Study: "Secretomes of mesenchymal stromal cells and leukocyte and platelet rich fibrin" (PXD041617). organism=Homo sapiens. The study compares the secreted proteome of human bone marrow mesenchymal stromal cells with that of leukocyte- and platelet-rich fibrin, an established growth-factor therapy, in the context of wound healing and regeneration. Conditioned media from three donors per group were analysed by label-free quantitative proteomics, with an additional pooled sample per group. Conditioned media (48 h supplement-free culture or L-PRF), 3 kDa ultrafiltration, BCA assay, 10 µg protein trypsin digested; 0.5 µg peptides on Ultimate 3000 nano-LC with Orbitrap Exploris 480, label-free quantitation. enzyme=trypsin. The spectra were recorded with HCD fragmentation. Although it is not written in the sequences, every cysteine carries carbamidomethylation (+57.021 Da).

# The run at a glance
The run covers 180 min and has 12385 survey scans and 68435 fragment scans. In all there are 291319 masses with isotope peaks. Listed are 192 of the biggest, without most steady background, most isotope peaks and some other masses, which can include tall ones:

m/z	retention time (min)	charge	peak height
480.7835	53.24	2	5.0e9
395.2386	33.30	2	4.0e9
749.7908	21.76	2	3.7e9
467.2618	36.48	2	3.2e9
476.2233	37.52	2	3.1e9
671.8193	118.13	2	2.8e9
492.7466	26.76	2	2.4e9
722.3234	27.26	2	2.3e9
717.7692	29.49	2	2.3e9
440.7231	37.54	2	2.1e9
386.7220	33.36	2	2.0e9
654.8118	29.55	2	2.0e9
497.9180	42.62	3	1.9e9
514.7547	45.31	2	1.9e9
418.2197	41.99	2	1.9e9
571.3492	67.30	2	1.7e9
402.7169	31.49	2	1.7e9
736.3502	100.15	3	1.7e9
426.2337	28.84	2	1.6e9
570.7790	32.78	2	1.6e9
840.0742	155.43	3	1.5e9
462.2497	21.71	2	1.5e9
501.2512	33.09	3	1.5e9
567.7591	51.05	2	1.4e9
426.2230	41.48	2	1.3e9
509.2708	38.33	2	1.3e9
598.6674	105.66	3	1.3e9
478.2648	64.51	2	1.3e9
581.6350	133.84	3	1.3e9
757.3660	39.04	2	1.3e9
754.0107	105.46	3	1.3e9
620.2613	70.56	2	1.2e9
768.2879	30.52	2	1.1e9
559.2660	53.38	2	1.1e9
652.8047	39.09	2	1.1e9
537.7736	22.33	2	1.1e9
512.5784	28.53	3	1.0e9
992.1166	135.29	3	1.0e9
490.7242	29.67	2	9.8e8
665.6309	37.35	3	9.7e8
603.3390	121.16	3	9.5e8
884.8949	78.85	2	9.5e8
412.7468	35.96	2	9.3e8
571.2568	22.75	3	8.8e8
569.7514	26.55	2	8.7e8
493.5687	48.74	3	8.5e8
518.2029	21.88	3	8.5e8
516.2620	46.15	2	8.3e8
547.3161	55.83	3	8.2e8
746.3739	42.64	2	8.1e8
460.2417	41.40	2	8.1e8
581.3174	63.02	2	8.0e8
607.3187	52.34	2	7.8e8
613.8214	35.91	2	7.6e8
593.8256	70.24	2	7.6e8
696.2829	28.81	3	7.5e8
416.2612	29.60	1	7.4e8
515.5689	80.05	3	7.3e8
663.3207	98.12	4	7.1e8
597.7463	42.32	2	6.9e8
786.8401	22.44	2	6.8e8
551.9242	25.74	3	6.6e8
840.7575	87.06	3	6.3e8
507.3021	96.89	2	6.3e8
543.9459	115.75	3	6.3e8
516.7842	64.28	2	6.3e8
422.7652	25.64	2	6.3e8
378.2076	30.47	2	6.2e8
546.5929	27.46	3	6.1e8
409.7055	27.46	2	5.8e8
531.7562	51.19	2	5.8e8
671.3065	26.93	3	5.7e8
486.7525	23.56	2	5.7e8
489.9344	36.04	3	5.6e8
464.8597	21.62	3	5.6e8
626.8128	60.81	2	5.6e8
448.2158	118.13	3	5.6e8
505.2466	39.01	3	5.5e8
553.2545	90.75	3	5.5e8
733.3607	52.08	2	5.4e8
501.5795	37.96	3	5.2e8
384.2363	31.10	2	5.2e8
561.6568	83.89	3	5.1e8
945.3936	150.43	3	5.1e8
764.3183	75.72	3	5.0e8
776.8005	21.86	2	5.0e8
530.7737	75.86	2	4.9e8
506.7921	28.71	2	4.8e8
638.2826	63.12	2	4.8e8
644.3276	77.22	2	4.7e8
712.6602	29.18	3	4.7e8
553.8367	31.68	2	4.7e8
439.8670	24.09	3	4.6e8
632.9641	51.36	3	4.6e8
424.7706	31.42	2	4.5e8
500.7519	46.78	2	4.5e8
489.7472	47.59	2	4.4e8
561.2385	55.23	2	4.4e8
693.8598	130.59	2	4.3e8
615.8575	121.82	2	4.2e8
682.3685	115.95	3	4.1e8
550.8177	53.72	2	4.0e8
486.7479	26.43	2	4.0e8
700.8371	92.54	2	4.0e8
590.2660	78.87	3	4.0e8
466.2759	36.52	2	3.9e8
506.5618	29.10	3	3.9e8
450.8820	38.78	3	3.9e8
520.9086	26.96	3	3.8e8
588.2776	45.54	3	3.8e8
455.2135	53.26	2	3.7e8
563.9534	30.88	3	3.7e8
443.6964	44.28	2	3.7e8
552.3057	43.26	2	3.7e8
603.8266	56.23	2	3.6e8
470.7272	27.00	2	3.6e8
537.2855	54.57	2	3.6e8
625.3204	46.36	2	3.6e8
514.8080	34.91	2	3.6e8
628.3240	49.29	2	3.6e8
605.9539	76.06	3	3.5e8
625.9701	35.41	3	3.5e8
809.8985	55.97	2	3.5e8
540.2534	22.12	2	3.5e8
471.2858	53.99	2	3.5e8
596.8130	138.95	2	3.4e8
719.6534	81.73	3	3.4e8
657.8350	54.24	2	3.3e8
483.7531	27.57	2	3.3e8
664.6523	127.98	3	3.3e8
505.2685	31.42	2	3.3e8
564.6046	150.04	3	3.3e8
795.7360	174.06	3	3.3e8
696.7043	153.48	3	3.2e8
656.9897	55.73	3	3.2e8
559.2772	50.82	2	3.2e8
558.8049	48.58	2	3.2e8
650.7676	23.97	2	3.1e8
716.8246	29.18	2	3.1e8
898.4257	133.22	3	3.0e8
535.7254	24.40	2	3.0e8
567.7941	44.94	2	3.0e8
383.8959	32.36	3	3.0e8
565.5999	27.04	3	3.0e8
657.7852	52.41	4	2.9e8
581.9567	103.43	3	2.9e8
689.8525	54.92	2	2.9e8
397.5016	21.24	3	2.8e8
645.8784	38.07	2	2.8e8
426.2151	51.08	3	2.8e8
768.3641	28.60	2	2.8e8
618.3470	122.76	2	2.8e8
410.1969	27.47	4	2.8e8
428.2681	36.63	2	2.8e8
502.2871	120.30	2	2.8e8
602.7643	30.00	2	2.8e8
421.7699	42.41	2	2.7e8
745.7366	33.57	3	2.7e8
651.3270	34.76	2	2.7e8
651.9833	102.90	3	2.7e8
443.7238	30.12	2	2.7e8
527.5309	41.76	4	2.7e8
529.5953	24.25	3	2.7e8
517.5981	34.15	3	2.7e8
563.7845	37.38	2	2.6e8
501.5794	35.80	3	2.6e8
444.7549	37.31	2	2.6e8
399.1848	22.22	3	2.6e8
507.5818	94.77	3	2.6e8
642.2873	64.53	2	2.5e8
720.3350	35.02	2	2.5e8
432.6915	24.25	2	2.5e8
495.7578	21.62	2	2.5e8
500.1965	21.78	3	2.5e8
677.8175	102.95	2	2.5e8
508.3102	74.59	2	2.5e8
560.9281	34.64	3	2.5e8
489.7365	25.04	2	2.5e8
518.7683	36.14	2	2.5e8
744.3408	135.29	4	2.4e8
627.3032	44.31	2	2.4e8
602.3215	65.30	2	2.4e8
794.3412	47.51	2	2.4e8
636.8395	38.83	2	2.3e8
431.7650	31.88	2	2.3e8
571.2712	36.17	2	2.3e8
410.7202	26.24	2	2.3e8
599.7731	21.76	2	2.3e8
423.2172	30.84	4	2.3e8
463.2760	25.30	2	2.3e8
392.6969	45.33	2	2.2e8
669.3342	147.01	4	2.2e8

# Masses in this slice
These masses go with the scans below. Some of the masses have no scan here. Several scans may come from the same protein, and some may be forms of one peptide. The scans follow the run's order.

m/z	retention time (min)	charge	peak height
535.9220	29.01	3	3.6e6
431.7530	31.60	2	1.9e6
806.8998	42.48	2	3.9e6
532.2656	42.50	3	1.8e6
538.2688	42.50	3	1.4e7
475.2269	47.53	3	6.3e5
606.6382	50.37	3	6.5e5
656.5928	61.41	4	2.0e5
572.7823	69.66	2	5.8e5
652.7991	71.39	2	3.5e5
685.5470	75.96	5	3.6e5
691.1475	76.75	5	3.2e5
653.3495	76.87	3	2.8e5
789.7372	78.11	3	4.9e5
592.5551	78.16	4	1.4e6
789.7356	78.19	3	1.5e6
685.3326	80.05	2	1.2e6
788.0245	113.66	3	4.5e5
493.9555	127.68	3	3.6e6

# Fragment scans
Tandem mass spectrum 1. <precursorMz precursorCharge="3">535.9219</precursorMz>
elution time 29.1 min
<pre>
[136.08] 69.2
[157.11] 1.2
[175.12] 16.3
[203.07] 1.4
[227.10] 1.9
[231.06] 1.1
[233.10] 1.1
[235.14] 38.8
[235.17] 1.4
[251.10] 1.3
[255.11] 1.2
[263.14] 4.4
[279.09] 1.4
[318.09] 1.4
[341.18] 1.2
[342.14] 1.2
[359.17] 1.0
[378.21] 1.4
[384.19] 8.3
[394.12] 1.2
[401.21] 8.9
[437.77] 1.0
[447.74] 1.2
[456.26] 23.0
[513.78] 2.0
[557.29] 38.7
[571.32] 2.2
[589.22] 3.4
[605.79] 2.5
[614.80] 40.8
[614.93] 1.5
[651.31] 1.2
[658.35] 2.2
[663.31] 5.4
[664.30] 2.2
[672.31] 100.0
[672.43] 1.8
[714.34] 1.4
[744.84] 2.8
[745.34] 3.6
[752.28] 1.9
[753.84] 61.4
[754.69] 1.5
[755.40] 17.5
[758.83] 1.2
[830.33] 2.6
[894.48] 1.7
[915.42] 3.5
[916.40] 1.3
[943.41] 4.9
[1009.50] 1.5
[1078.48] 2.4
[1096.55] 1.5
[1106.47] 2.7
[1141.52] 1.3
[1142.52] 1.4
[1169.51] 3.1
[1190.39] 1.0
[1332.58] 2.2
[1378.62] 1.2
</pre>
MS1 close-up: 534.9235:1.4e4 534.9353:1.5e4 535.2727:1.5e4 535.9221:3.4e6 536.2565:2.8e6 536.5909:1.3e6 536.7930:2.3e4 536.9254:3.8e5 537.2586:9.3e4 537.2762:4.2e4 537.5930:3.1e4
Interpretation: VYDDSDRPSGIPER
Assignment confidence: near certain, 99%
From: Immunoglobulin lambda variable 3-21 (IGLV3-21, P80748)
Peak labels:
m/z 175.12: y1
m/z 401.21: y3
m/z 571.32: y5
m/z 658.35: y6
m/z 755.40: y7
m/z 456.26: y8 2+
m/z 557.29: y10 2+
m/z 614.80: y11 2+
m/z 672.31: y12 2+
m/z 753.84: y13 2+
m/z 263.14: b2
m/z 157.11: y1-H2O
m/z 384.19: y3-NH3
m/z 894.48: y8-NH3
m/z 447.74: y8-NH3 2+
m/z 1009.50: y9-NH3
m/z 1096.55: y10-NH3
m/z 605.79: y11-H2O 2+
m/z 663.31: y12-H2O 2+
m/z 744.84: y13-H2O 2+
m/z 745.34: y13-NH3 2+
m/z 235.14: a2
m/z 203.07: internal DS
m/z 227.10: internal PE
m/z 231.06: internal DD
m/z 359.17: internal SDR
m/z 136.08: immonium Y

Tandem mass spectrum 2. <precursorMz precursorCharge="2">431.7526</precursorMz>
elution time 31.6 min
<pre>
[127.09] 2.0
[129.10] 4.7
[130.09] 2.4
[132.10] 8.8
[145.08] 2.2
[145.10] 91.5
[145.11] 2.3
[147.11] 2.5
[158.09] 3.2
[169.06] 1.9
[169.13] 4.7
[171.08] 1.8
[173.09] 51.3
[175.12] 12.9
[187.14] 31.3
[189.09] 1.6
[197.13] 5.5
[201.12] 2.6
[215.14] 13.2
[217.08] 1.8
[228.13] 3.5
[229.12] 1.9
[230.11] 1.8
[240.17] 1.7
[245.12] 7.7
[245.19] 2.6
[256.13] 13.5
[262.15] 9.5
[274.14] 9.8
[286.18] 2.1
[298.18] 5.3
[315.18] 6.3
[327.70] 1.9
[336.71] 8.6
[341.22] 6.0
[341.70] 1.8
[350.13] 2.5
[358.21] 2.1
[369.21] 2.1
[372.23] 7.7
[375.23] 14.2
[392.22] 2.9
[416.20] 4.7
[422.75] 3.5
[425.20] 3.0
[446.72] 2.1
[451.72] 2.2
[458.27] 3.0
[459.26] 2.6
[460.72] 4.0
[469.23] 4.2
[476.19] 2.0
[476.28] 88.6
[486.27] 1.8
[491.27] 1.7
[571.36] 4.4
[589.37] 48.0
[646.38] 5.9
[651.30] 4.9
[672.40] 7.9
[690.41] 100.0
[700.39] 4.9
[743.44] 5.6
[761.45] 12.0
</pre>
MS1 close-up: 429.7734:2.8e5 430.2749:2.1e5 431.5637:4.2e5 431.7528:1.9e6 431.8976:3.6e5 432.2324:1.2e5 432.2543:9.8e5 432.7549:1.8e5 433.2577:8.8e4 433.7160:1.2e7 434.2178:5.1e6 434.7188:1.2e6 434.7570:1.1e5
Interpretation: TATLTISR
Assignment confidence: near certain, 99%
From: Immunoglobulin lambda variable 3-21 (IGLV3-21, P80748) (or a close relative)
Peak labels:
m/z 175.12: y1
m/z 262.15: y2
m/z 375.23: y3
m/z 476.28: y4
m/z 589.37: y5
m/z 690.41: y6
m/z 761.45: y7
m/z 173.09: b2
m/z 274.14: b3
m/z 158.09: y1-NH3
m/z 245.12: y2-NH3
m/z 358.21: y3-NH3
m/z 458.27: y4-H2O
m/z 459.26: y4-NH3
m/z 571.36: y5-H2O
m/z 286.18: y5-H2O 2+
m/z 672.40: y6-H2O
m/z 336.71: y6-H2O 2+
m/z 743.44: y7-H2O
m/z 372.23: y7-H2O 2+
m/z 256.13: b3-H2O
m/z 369.21: b4-H2O
m/z 145.10: a2
m/z 422.75: prec-H2O 2+
m/z 187.14: internal TL-CO
m/z 197.13: internal TL-H2O
m/z 201.12: internal IS
m/z 215.14: internal TL

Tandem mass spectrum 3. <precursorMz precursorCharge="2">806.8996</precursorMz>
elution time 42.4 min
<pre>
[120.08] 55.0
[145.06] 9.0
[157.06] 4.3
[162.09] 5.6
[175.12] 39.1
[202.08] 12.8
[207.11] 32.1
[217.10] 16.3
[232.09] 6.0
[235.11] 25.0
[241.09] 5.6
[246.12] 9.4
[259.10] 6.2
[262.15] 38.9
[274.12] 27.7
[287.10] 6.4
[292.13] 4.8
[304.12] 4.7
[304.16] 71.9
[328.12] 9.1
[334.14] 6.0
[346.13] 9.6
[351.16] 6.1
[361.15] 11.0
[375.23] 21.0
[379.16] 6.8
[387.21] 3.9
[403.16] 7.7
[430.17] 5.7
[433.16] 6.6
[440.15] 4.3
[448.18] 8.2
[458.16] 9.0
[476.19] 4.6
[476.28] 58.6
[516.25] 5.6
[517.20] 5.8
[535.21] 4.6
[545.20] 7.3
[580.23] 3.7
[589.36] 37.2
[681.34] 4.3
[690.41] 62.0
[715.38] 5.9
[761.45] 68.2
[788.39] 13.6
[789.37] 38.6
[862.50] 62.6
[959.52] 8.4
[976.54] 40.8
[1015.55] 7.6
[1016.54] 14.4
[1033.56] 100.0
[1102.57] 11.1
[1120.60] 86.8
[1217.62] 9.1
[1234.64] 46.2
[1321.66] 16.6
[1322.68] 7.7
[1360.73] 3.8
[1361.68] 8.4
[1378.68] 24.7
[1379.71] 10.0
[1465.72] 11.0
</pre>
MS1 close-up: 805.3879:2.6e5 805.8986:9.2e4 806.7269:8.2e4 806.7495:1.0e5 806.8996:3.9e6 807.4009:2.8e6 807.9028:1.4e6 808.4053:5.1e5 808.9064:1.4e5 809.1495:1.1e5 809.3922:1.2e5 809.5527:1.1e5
Against scan 2, this peptide measures about 750.29 Da heavier. Recurring here: that scan's y1, y2, y3, y4, y5, y6 and y7.
Interpretation: FSGSNSGNTATLTISR
Assignment confidence: near certain, 99%
From: Immunoglobulin lambda variable 3-21 (IGLV3-21, P80748) (or a close relative)
Peak labels:
m/z 175.12: y1
m/z 262.15: y2
m/z 375.23: y3
m/z 476.28: y4
m/z 589.36: y5
m/z 690.41: y6
m/z 761.45: y7
m/z 862.50: y8
m/z 976.54: y9
m/z 1033.56: y10
m/z 1120.60: y11
m/z 1234.64: y12
m/z 1321.66: y13
m/z 1378.68: y14
m/z 1465.72: y15
m/z 235.11: b2
m/z 292.13: b3
m/z 379.16: b4
m/z 959.52: y9-NH3
m/z 1015.55: y10-H2O
m/z 1016.54: y10-NH3
m/z 217.10: b2-H2O
m/z 274.12: b3-H2O
m/z 361.15: b4-H2O
m/z 207.11: a2
m/z 351.16: a4
m/z 145.06: internal SG
m/z 202.08: internal SN
m/z 232.09: internal SGS
m/z 241.09: internal GSN-H2O
m/z 259.10: internal GSN
m/z 346.13: internal SGSN
m/z 120.08: immonium F

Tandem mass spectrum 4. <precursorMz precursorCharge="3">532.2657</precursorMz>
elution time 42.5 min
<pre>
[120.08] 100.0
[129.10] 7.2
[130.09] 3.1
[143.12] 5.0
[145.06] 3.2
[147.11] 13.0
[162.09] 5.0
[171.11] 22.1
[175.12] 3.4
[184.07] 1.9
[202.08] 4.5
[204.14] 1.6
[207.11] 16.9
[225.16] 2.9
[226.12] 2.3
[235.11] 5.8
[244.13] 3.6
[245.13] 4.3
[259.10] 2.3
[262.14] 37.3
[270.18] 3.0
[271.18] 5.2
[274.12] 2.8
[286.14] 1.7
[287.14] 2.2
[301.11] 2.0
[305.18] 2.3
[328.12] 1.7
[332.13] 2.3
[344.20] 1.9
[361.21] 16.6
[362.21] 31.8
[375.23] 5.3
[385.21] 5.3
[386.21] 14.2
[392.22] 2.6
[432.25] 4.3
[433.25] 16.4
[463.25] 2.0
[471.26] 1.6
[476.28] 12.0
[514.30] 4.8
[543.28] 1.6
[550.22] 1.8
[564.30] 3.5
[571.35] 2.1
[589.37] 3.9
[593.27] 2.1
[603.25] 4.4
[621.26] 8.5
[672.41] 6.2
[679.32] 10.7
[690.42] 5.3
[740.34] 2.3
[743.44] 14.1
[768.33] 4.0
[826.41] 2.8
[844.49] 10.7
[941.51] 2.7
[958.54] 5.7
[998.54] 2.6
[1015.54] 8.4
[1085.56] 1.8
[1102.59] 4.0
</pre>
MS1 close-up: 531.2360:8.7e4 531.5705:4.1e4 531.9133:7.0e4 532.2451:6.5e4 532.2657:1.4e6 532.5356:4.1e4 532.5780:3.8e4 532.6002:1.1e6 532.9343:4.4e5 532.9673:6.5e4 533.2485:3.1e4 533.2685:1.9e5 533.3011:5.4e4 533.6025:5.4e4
Relative to scan 3, this peptide measures about 18.01 Da lighter. Recurring here: scan 3's b2, y1, y3, y4 and y5. Shifted by that mass: that scan's y6 to 672.41, y7 to 743.44, y8 to 844.49, y9 to 958.54, y10 to 1015.54.
Interpretation: FSGSNSGNTAT[Dehydrated]LTISR
Assignment confidence: likely, 80%
Other candidates: other (long shot, 20%)
From: Immunoglobulin lambda variable 3-21 (IGLV3-21, P80748) (or a close relative), if the peptide is right
Peak labels:
m/z 175.12: y1
m/z 375.23: y3
m/z 476.28: y4
m/z 589.37: y5
m/z 672.41: y6
m/z 743.44: y7
m/z 844.49: y8
m/z 958.54: y9
m/z 1015.54: y10
m/z 1102.59: y11
m/z 235.11: b2
m/z 571.35: y5-H2O
m/z 941.51: y9-NH3
m/z 1085.56: y11-NH3
m/z 543.28: y11-NH3 2+
m/z 274.12: b3-H2O
m/z 207.11: a2
m/z 145.06: internal SG
m/z 184.07: internal SN-H2O
m/z 202.08: internal SN
m/z 259.10: internal GSN
m/z 120.08: immonium F

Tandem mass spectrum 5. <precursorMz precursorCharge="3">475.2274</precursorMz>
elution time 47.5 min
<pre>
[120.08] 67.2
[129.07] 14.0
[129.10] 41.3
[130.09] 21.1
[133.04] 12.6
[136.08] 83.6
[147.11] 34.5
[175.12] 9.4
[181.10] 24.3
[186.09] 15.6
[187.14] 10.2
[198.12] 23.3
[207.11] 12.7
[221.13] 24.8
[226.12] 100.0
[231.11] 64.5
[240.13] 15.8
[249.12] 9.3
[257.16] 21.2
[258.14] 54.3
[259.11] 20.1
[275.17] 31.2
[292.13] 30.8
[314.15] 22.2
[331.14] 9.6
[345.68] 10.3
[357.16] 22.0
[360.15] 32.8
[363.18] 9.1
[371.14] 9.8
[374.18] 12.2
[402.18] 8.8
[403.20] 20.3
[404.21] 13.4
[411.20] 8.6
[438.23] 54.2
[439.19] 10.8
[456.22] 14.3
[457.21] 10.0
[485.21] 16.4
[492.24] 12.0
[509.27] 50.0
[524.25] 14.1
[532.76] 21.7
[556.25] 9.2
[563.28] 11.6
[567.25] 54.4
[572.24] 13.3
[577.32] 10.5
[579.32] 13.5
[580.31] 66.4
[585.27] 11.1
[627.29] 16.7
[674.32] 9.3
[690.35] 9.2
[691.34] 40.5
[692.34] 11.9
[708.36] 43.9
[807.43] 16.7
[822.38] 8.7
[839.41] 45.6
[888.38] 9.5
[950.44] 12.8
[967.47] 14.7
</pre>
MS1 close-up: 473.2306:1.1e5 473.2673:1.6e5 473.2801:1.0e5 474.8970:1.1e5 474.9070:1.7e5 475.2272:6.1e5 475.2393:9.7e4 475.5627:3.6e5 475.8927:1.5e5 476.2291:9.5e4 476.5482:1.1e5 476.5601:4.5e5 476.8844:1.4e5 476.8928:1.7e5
Interpretation: [Glu->pyro-Glu]-EFTPQMQAAYQK
Assignment confidence: likely, 75%
Other candidates: other (long shot, 25%)
From: Hemoglobin subunit delta (HBD, P02042) (or a close relative), if the peptide is right
Peak labels:
m/z 147.11: y1
m/z 275.17: y2
m/z 438.23: y3
m/z 509.27: y4
m/z 580.31: y5
m/z 708.36: y6
m/z 839.41: y7
m/z 967.47: y8
m/z 532.76: y9 2+
m/z 259.11: b2
m/z 360.15: b3
m/z 585.27: b5
m/z 129.10: y1-H2O
m/z 130.09: y1-NH3
m/z 257.16: y2-H2O
m/z 258.14: y2-NH3
m/z 492.24: y4-NH3
m/z 563.28: y5-NH3
m/z 691.34: y6-NH3
m/z 822.38: y7-NH3
m/z 950.44: y8-NH3
m/z 524.25: y9-NH3 2+
m/z 567.25: b5-H2O
m/z 231.11: a2
m/z 198.12: internal PQ-CO
m/z 221.13: internal FT-CO
m/z 226.12: internal PQ
m/z 249.12: internal FT
m/z 292.13: internal YQ
m/z 331.14: internal MQA
m/z 357.16: internal PQM
m/z 402.18: internal MQAA
m/z 556.25: internal PQMQA
m/z 627.29: internal PQMQAA
m/z 120.08: immonium F
m/z 136.08: immonium Y

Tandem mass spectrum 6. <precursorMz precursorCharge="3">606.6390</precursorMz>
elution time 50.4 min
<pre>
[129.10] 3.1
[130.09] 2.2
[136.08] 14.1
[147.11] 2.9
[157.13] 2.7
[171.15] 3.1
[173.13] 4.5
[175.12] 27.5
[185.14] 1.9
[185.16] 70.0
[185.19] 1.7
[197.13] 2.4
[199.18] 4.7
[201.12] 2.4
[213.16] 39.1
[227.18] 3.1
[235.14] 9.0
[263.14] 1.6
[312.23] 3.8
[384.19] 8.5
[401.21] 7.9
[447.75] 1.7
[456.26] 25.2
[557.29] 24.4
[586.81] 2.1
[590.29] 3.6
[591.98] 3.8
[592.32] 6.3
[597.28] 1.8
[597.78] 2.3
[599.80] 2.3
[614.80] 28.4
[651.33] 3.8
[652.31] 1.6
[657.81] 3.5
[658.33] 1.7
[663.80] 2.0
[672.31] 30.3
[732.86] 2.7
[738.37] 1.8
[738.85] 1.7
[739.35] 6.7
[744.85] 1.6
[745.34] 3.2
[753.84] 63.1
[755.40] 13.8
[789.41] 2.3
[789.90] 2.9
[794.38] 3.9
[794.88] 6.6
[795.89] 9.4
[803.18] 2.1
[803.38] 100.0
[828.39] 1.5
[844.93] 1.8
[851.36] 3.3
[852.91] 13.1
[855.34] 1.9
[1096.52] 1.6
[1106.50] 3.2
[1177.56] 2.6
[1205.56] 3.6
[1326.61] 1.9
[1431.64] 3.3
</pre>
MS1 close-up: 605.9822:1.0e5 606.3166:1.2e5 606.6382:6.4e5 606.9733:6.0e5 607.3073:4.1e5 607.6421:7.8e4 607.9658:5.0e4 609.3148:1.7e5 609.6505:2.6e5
Against scan 1, the neutral mass is about 212.15 Da heavier. The peaks in common include that scan's y1, y3, y7, y8 2+, y10 2+, y11 2+, y12 2+ and y13 2+.
Interpretation: LVVYDDSDRPSGIPER
Assignment confidence: near certain, 99%
From: Immunoglobulin lambda variable 3-21 (IGLV3-21, P80748)
Peak labels:
m/z 175.12: y1
m/z 401.21: y3
m/z 755.40: y7
m/z 456.26: y8 2+
m/z 557.29: y10 2+
m/z 614.80: y11 2+
m/z 672.31: y12 2+
m/z 753.84: y13 2+
m/z 803.38: y14 2+
m/z 852.91: y15 2+
m/z 213.16: b2
m/z 312.23: b3
m/z 384.19: y3-NH3
m/z 738.37: y7-NH3
m/z 447.75: y8-NH3 2+
m/z 663.80: y12-NH3 2+
m/z 794.38: y14-H2O 2+
m/z 185.16: a2
m/z 235.14: internal VY-CO
m/z 263.14: internal VY
m/z 136.08: immonium Y
m/z 794.88: y14-H2O 2+ isotope

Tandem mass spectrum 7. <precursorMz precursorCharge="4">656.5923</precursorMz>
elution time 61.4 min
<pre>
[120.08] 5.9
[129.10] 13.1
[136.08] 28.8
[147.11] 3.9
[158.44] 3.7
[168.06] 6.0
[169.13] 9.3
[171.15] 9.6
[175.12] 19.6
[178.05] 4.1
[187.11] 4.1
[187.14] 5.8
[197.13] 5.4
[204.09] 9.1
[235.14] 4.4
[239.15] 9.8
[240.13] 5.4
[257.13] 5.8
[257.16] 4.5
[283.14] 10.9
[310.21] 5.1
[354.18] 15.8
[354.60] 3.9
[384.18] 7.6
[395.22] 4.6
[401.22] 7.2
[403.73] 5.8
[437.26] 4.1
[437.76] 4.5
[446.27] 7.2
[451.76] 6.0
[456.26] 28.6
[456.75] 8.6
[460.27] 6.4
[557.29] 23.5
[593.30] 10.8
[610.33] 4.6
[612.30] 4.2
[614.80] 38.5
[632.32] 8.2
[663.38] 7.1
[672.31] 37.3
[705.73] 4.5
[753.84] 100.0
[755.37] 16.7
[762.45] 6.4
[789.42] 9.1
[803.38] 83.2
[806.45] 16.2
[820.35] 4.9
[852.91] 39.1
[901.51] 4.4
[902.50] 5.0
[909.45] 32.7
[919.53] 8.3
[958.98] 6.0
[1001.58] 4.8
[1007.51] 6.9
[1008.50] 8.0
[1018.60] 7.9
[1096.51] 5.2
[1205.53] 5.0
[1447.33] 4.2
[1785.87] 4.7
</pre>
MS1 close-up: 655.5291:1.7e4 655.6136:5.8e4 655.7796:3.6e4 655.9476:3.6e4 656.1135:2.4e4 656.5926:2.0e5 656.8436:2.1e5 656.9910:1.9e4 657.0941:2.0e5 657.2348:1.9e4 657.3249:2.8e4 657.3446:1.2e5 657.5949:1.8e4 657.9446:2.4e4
Compared with scan 6, the neutral mass is about 805.44 Da heavier. The peaks in common include scan 6's y3, y8 2+, y10 2+, y11 2+, y12 2+, y13 2+, y14 2+ and y15 2+. Moved by the same mass: that scan's b2 to 1018.60 (b10 here).
Interpretation: QKPGQAPVLVVYDDSDRPSGIPER
Assignment confidence: near certain, 99%
From: Immunoglobulin lambda variable 3-21 (IGLV3-21, P80748)
Peak labels:
m/z 175.12: y1
m/z 401.22: y3
m/z 456.26: y8 2+
m/z 557.29: y10 2+
m/z 614.80: y11 2+
m/z 672.31: y12 2+
m/z 753.84: y13 2+
m/z 803.38: y14 2+
m/z 852.91: y15 2+
m/z 909.45: y16 2+
m/z 958.98: y17 2+
m/z 1007.51: y18 2+
m/z 257.16: b2
m/z 610.33: b6
m/z 806.45: b8
m/z 403.73: b8 2+
m/z 919.53: b9
m/z 460.27: b9 2+
m/z 1018.60: b10
m/z 384.18: y3-NH3
m/z 1008.50: y9-H2O
m/z 239.15: b2-H2O
m/z 240.13: b2-NH3
m/z 120.08: b2-H2O 2+
m/z 593.30: b6-NH3
m/z 789.42: b8-NH3
m/z 395.22: b8-NH3 2+
m/z 901.51: b9-H2O
m/z 902.50: b9-NH3
m/z 451.76: b9-NH3 2+
m/z 1001.58: b10-NH3
m/z 169.13: internal PV-CO
m/z 197.13: internal PV
m/z 257.13: internal GQA
m/z 283.14: internal PGQ
m/z 310.21: internal PVL
m/z 354.18: internal PGQA
m/z 136.08: immonium Y

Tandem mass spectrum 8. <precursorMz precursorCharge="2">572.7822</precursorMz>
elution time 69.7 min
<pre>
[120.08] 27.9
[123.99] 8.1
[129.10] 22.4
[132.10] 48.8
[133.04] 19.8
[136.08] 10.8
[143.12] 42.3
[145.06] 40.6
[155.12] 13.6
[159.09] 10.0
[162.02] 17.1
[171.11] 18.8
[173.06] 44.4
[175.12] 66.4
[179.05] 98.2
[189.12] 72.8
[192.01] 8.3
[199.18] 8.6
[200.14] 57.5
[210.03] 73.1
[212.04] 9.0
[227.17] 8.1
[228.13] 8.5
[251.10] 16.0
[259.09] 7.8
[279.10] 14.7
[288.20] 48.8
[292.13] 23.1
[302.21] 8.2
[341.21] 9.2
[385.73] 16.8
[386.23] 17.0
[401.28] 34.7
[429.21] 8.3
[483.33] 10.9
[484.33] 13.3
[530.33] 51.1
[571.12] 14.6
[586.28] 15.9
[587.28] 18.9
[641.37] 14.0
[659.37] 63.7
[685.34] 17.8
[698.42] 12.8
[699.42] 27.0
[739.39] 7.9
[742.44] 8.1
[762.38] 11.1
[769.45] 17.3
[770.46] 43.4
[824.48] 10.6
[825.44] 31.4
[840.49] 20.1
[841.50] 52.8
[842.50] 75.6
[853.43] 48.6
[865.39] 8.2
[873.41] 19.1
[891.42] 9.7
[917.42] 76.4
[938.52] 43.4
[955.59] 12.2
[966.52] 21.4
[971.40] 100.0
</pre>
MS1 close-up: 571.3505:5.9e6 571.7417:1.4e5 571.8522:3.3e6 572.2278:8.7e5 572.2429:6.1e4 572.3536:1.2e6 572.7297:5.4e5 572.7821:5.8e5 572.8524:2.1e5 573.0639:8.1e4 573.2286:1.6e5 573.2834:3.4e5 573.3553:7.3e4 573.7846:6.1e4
Interpretation: NIWRDPALC
Assignment confidence: very likely, 95%
From: Extracellular matrix protein 1 (ECM1, Q16610)
Peak labels:
m/z 179.05: y1
m/z 292.13: y2
m/z 917.42: y7
m/z 228.13: b2
m/z 685.34: b5
m/z 853.43: b7
m/z 966.52: b8
m/z 200.14: a2
m/z 825.44: a7
m/z 938.52: a8
m/z 133.04: immonium C(cam)
m/z 159.09: immonium W

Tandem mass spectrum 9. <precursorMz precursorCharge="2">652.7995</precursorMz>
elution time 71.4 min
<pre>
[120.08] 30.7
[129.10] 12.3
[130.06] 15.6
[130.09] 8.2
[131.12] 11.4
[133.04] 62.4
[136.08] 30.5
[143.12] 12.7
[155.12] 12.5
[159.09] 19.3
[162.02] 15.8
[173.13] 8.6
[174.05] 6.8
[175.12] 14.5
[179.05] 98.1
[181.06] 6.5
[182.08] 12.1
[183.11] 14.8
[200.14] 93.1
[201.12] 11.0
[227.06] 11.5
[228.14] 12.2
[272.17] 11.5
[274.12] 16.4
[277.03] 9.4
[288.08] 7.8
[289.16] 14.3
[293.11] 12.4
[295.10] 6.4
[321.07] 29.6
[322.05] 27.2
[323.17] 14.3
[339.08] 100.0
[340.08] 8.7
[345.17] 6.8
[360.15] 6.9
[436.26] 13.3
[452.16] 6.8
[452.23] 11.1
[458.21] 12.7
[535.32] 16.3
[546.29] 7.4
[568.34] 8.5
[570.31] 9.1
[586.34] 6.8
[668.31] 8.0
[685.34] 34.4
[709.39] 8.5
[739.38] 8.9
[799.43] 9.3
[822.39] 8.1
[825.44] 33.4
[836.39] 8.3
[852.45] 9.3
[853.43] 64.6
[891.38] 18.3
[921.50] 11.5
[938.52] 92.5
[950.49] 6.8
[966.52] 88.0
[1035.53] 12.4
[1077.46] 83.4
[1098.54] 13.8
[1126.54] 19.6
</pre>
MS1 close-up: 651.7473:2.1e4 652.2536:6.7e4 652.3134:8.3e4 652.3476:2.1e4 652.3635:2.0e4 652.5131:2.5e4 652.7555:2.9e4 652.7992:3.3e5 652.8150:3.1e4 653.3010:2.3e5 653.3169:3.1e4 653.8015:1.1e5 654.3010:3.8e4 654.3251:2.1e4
Relative to scan 8, this peptide measures about 160.03 Da heavier. Recurring here: scan 8's b2, b5, b7, b8 and y1. Shifted by that mass: that scan's y2 to 452.16 (y3 here), y7 to 1077.46 (y8 here).
Interpretation: NIWRDPALCC
Assignment confidence: near certain, 99%
From: Extracellular matrix protein 1 (ECM1, Q16610)
Peak labels:
m/z 179.05: y1
m/z 339.08: y2
m/z 452.16: y3
m/z 891.38: y7
m/z 1077.46: y8
m/z 228.14: b2
m/z 570.31: b4
m/z 685.34: b5
m/z 853.43: b7
m/z 966.52: b8
m/z 1126.54: b9
m/z 321.07: y2-H2O
m/z 668.31: b5-NH3
m/z 836.39: b7-NH3
m/z 200.14: a2
m/z 825.44: a7
m/z 938.52: a8
m/z 274.12: internal LC
m/z 458.21: internal WRD
m/z 133.04: immonium C(cam)
m/z 159.09: immonium W

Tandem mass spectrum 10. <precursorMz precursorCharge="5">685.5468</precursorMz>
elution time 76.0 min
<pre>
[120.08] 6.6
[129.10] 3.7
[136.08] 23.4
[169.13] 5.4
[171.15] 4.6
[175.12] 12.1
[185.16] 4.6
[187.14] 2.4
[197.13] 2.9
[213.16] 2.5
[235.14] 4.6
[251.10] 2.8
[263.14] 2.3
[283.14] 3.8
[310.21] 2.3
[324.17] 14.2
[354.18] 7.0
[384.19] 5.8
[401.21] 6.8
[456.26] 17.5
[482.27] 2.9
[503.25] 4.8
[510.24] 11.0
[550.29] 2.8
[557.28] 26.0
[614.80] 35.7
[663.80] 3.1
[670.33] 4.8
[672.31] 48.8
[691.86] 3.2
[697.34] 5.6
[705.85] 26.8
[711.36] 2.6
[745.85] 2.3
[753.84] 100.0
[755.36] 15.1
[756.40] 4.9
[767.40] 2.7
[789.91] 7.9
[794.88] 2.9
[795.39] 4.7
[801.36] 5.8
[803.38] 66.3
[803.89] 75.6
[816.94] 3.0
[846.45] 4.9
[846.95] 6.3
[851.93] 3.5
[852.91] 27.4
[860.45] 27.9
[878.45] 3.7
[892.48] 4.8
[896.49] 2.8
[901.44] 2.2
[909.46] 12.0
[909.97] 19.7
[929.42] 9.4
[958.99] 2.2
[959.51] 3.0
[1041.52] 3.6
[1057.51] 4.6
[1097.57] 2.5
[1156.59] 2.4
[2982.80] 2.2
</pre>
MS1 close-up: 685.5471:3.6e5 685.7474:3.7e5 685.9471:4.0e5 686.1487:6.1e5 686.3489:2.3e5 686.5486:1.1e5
Relative to scan 7, the neutral mass is about 800.36 Da heavier. Recurring here: scan 7's y10 2+, y11 2+, y12 2+, y13 2+, y14 2+, y15 2+, y16 2+ and y17 2+. Shifted by that mass, divided by the ion's charge: scan 7's b2 to 1057.51 (b8 here), b9 2+ to 860.45 (b15 2+ here).
Interpretation: SVHWYQQKPGQAPVLVVYDDSDRPSGIPER
Assignment confidence: near certain, 99%
From: Immunoglobulin lambda variable 3-21 (IGLV3-21, P80748)
Peak labels:
m/z 175.12: y1
m/z 401.21: y3
m/z 456.26: y8 2+
m/z 557.28: y10 2+
m/z 614.80: y11 2+
m/z 672.31: y12 2+
m/z 753.84: y13 2+
m/z 803.38: y14 2+
m/z 852.91: y15 2+
m/z 909.46: y16 2+
m/z 958.99: y17 2+
m/z 324.17: b3
m/z 510.24: b4
m/z 801.36: b6
m/z 929.42: b7
m/z 1057.51: b8
m/z 670.33: b11 2+
m/z 705.85: b12 2+
m/z 503.25: b13 3+
m/z 860.45: b15 2+
m/z 959.51: b17 2+
m/z 384.19: y3-NH3
m/z 663.80: y12-NH3 2+
m/z 697.34: b12-NH3 2+
m/z 795.39: b14-NH3 2+
m/z 851.93: b15-NH3 2+
m/z 169.13: internal PV-CO
m/z 185.16: internal VL-CO
m/z 197.13: internal PV
m/z 213.16: internal VL
m/z 235.14: internal VY-CO
m/z 263.14: internal VY
m/z 283.14: internal PGQ
m/z 310.21: internal PVL
m/z 354.18: internal PGQA
m/z 482.27: internal QQKP
m/z 136.08: immonium Y

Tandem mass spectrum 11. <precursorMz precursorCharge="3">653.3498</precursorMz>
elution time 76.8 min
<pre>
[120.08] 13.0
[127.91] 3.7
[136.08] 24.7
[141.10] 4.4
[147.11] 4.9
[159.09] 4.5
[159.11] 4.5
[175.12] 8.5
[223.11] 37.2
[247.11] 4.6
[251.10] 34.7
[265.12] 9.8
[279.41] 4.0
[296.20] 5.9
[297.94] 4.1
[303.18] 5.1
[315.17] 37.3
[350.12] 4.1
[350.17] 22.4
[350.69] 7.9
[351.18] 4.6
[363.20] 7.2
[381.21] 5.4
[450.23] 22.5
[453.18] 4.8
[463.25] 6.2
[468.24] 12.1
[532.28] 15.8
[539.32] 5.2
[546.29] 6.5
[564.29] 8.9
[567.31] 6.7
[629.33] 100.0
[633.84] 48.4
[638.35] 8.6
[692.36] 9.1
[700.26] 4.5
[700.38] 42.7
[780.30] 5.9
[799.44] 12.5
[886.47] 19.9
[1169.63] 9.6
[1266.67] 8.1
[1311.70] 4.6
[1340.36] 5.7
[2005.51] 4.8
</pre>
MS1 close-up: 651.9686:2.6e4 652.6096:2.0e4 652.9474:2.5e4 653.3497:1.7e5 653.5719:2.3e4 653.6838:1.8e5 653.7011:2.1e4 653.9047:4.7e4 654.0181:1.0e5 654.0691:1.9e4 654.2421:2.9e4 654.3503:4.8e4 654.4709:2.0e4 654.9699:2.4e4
Interpretation: SYVLTQPPSVSVAPGQTAR
Assignment confidence: near certain, 99%
From: Immunoglobulin lambda variable 3-21 (IGLV3-21, P80748)
Peak labels:
m/z 175.12: y1
m/z 532.28: y5
m/z 629.33: y6
m/z 315.17: y6 2+
m/z 700.38: y7
m/z 350.69: y7 2+
m/z 799.44: y8
m/z 1169.63: y12
m/z 1266.67: y13
m/z 633.84: y13 2+
m/z 251.10: b2
m/z 350.17: b3
m/z 463.25: b4
m/z 564.29: b5
m/z 692.36: b6
m/z 886.47: b8
m/z 546.29: b5-H2O
m/z 1311.70: b13-H2O
m/z 223.11: a2
m/z 381.21: internal PPSV
m/z 468.24: internal PPSVS
m/z 567.31: internal PPSVSV
m/z 136.08: immonium Y

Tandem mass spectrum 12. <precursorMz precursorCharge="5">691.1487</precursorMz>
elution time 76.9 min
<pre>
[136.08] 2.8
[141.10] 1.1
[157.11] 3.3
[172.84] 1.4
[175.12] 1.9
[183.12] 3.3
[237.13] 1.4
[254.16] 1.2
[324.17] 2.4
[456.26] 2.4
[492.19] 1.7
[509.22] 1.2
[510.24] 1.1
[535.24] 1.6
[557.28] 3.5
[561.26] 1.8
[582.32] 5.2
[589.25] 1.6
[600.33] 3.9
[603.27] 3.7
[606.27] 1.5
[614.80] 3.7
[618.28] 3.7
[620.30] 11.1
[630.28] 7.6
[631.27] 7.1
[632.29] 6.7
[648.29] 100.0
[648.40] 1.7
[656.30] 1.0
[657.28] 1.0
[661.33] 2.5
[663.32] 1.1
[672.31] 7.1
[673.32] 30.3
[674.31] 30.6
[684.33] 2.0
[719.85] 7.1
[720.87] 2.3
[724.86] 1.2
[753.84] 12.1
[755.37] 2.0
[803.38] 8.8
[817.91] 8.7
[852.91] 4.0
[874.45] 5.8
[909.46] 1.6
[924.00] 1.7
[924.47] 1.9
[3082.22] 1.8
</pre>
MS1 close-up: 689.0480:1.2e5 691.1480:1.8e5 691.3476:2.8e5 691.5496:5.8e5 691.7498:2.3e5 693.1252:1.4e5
Interpretation: SVHWYQQK[Formyl]PGQAPVLVVYDDSDRPSGIPER
Assignment confidence: toss-up, 45%
Other candidates: other (toss-up, 55%)
From: Immunoglobulin lambda variable 3-21 (IGLV3-21, P80748), if the peptide is right
Peak labels:
m/z 175.12: y1
m/z 456.26: y8 2+
m/z 557.28: y10 2+
m/z 614.80: y11 2+
m/z 672.31: y12 2+
m/z 753.84: y13 2+
m/z 803.38: y14 2+
m/z 852.91: y15 2+
m/z 909.46: y16 2+
m/z 324.17: b3
m/z 510.24: b4
m/z 673.32: b5
m/z 620.30: b10 2+
m/z 684.33: b11 2+
m/z 719.85: b12 2+
m/z 817.91: b14 2+
m/z 874.45: b15 2+
m/z 924.00: b16 2+
m/z 157.11: y1-H2O
m/z 663.32: y12-H2O 2+
m/z 606.27: internal WYQQ
m/z 136.08: immonium Y

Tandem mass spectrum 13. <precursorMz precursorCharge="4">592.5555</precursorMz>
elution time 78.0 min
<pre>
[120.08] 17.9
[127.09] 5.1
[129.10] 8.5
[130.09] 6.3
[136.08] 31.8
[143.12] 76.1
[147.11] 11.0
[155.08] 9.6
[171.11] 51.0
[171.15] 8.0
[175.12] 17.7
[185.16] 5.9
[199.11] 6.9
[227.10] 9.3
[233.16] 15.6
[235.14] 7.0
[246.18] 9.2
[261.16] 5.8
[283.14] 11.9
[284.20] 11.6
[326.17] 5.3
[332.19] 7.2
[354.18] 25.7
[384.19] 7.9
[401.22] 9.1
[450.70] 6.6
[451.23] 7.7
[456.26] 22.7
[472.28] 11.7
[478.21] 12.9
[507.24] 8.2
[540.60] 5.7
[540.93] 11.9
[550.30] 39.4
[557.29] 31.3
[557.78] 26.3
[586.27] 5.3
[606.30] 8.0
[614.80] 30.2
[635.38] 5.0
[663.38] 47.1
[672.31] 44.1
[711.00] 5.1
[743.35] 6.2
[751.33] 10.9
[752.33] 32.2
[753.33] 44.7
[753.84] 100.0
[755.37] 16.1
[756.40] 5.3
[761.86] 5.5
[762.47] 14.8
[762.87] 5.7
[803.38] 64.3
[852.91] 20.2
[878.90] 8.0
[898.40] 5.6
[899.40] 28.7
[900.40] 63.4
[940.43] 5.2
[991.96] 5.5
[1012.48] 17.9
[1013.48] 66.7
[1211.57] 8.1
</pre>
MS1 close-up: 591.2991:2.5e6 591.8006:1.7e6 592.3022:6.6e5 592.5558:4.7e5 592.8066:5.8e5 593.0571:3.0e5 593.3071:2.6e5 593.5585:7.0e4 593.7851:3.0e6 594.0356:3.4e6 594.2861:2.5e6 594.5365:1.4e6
Relative to scan 7, this peptide measures about 256.15 Da lighter. The peaks in common include that scan's y3, y8 2+, y10 2+, y11 2+, y12 2+, y13 2+, y14 2+ and y15 2+. Shifted by that mass: scan 7's b6 to 354.18 (b4 here), b8 to 550.30 (b6 here), b9 to 663.38 (b7 here).
Interpretation: PGQAPVLVVYDDSDRPSGIPER
Assignment confidence: near certain, 99%
From: Immunoglobulin lambda variable 3-21 (IGLV3-21, P80748)
Peak labels:
m/z 175.12: y1
m/z 401.22: y3
m/z 456.26: y8 2+
m/z 557.29: y10 2+
m/z 614.80: y11 2+
m/z 672.31: y12 2+
m/z 753.84: y13 2+
m/z 803.38: y14 2+
m/z 852.91: y15 2+
m/z 155.08: b2
m/z 283.14: b3
m/z 354.18: b4
m/z 451.23: b5
m/z 550.30: b6
m/z 663.38: b7
m/z 384.19: y3-NH3
m/z 1211.57: y11-NH3
m/z 127.09: a2
m/z 635.38: a7
m/z 143.12: internal GI-CO
m/z 171.11: internal GI
m/z 199.11: internal PE-CO
m/z 227.10: internal PE
m/z 136.08: immonium Y

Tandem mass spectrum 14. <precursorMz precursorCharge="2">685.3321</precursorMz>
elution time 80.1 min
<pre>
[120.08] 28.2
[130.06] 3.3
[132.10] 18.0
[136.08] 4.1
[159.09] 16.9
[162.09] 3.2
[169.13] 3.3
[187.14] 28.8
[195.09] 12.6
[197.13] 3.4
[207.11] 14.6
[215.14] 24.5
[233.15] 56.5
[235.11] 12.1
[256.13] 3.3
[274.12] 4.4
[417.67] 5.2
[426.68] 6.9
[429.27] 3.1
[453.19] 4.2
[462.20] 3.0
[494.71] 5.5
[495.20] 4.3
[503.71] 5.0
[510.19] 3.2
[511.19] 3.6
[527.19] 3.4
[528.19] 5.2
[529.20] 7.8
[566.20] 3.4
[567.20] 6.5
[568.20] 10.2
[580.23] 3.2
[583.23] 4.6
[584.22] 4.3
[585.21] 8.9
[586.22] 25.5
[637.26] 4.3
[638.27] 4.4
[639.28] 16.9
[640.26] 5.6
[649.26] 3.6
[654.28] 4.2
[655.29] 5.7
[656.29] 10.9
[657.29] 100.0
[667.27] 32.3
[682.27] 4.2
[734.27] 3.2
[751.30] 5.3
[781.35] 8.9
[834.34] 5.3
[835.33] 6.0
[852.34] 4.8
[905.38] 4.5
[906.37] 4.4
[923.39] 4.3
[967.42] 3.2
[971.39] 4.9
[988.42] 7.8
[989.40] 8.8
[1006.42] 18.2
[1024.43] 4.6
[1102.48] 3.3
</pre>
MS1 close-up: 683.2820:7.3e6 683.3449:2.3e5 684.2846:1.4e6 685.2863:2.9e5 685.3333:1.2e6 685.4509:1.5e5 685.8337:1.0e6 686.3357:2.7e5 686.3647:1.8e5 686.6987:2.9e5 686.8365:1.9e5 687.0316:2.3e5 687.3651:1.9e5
Compared with scan 3, this peptide measures about 243.13 Da lighter. The peaks in common include that scan's b2. Moved by the same mass: scan 3's y3 to 132.10 (y1 here), y4 to 233.15 (y2 here).
Interpretation: FSGSNSGNTATLTI
Assignment confidence: near certain, 99%
From: Immunoglobulin lambda variable 3-21 (IGLV3-21, P80748) (or a close relative)
Peak labels:
m/z 132.10: y1
m/z 233.15: y2
m/z 235.11: b2
m/z 580.23: b6
m/z 637.26: b7
m/z 751.30: b8
m/z 852.34: b9
m/z 923.39: b10
m/z 1024.43: b11
m/z 215.14: y2-H2O
m/z 429.27: y4-H2O
m/z 274.12: b3-H2O
m/z 734.27: b8-NH3
m/z 834.34: b9-H2O
m/z 835.33: b9-NH3
m/z 905.38: b10-H2O
m/z 906.37: b10-NH3
m/z 1006.42: b11-H2O
m/z 207.11: a2
m/z 120.08: immonium F

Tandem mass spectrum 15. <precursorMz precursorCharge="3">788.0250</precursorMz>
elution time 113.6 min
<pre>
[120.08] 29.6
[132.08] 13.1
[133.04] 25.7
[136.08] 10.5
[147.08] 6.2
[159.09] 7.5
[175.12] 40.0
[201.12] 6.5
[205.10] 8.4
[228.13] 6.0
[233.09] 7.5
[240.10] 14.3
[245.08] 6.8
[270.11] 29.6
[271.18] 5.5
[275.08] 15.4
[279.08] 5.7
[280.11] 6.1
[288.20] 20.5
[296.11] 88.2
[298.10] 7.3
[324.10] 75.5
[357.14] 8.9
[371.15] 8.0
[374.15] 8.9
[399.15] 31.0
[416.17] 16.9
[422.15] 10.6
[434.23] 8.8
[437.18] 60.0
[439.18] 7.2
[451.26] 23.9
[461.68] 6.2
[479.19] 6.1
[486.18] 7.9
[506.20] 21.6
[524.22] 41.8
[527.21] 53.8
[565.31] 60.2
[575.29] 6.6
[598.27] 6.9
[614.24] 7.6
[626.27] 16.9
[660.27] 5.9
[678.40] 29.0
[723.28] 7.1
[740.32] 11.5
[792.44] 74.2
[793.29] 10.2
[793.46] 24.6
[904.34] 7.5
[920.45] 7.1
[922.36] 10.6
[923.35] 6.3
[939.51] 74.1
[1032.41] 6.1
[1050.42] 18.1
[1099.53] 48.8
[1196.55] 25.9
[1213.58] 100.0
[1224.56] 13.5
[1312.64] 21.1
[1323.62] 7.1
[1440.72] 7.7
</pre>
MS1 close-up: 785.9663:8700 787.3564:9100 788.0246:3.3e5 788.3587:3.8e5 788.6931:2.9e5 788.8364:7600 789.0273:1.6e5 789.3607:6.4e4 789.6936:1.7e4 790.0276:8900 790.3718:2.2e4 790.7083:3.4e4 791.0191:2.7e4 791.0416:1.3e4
Interpretation: CYLSPGDEQVNCFNINYLR
Assignment confidence: near certain, 99%
From: Extracellular matrix protein 1 (ECM1, Q16610)
Peak labels:
m/z 175.12: y1
m/z 288.20: y2
m/z 451.26: y3
m/z 565.31: y4
m/z 678.40: y5
m/z 792.44: y6
m/z 939.51: y7
m/z 1099.53: y8
m/z 1213.58: y9
m/z 1312.64: y10
m/z 1440.72: y11
m/z 324.10: b2
m/z 437.18: b3
m/z 524.22: b4
m/z 922.36: b8
m/z 1050.42: b9
m/z 271.18: y2-NH3
m/z 434.23: y3-NH3
m/z 1196.55: y9-NH3
m/z 506.20: b4-H2O
m/z 904.34: b8-H2O
m/z 1032.41: b9-H2O
m/z 133.04: a1
m/z 296.11: a2
m/z 201.12: internal LS
m/z 228.13: internal QV
m/z 245.08: internal DE
m/z 270.11: internal PGD
m/z 275.08: internal NC
m/z 357.14: internal SPGD
m/z 399.15: internal PGDE
m/z 422.15: internal NCF
m/z 527.21: internal PGDEQ
m/z 626.27: internal PGDEQV
m/z 120.08: immonium F
m/z 136.08: immonium Y

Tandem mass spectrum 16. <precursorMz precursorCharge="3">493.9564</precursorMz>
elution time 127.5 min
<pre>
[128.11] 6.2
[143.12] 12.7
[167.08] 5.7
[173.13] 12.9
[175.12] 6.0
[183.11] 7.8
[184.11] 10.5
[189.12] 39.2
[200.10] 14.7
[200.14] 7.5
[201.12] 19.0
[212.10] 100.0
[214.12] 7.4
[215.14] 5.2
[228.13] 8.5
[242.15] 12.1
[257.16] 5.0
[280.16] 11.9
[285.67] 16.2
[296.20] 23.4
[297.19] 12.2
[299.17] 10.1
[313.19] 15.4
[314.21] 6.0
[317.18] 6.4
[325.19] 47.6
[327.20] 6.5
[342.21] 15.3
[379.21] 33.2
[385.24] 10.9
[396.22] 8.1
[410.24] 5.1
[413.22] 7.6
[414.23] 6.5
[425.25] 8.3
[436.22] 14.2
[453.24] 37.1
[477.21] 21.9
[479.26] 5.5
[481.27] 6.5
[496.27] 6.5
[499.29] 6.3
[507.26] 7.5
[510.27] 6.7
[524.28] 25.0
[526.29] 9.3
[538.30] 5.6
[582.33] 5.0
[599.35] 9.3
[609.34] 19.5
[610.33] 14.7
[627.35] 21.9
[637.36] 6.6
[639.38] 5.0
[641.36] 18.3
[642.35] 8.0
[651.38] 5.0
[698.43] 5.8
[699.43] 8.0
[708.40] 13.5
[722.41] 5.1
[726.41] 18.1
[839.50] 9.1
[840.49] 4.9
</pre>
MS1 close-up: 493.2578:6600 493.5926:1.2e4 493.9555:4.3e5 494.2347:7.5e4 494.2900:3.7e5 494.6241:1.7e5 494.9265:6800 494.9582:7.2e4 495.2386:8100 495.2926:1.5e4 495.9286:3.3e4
Interpretation: VTIAQGGVLPNIQAV
Assignment confidence: near certain, 99%
From: Histone H2A type 1-B/E (H2AC4, P04908) (or a close relative)
Peak labels:
m/z 189.12: y2
m/z 317.18: y3
m/z 641.36: y6
m/z 201.12: b2
m/z 385.24: b4
m/z 627.35: b7
m/z 726.41: b8
m/z 839.50: b9
m/z 299.17: y3-H2O
m/z 183.11: b2-H2O
m/z 296.20: b3-H2O
m/z 496.27: b5-NH3
m/z 609.34: b7-H2O
m/z 708.40: b8-H2O
m/z 173.13: a2
m/z 599.35: a7
m/z 214.12: internal GGV
m/z 313.19: internal IAQ
m/z 325.19: internal LPN
m/z 327.20: internal GGVL
m/z 453.24: internal PNIQ
m/z 524.28: internal PNIQA

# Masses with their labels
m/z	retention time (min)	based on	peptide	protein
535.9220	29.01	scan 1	VYDDSDRPSGIPER	IGLV3-21
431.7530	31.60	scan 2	TATLTISR	IGLV3-21 (or a close relative)
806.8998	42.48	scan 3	FSGSNSGNTATLTISR	IGLV3-21 (or a close relative)
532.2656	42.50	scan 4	FSGSNSGNTAT[Dehydrated]LTISR (uncertain)	IGLV3-21 (or a close relative), if the peptide is right
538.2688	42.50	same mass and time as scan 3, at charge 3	FSGSNSGNTATLTISR	IGLV3-21 (or a close relative)
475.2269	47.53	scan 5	[Glu->pyro-Glu]-EFTPQMQAAYQK (uncertain)	HBD (or a close relative), if the peptide is right
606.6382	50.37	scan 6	LVVYDDSDRPSGIPER	IGLV3-21
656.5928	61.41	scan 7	QKPGQAPVLVVYDDSDRPSGIPER	IGLV3-21
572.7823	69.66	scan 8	NIWRDPALC	ECM1
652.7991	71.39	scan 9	NIWRDPALCC	ECM1
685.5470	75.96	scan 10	SVHWYQQKPGQAPVLVVYDDSDRPSGIPER	IGLV3-21
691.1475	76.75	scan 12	SVHWYQQK[Formyl]PGQAPVLVVYDDSDRPSGIPER (only a guess)	IGLV3-21, if the peptide is right
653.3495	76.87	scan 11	SYVLTQPPSVSVAPGQTAR	IGLV3-21
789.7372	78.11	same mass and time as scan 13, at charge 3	PGQAPVLVVYDDSDRPSGIPER	IGLV3-21
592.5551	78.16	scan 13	PGQAPVLVVYDDSDRPSGIPER	IGLV3-21
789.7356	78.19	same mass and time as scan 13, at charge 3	PGQAPVLVVYDDSDRPSGIPER	IGLV3-21
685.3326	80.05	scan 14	FSGSNSGNTATLTI	IGLV3-21 (or a close relative)
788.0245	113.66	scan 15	CYLSPGDEQVNCFNINYLR	ECM1
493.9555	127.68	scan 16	VTIAQGGVLPNIQAV	H2AC4 (or a close relative)

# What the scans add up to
- Scans 1, 2, 3, 6, 7, 10, 11, 13 and 14: 9 peptides of Immunoglobulin lambda variable 3-21 (IGLV3-21, P80748). These scans cover residues 20-38 and 50-95 of its 117 residues. 3 of the peptides could also come from a close relative. Scans 4 and 12 may belong here too.
- Scans 8, 9 and 15: 3 peptides of Extracellular matrix protein 1 (ECM1, Q16610). These scans cover residues 478-505 of its 540 residues.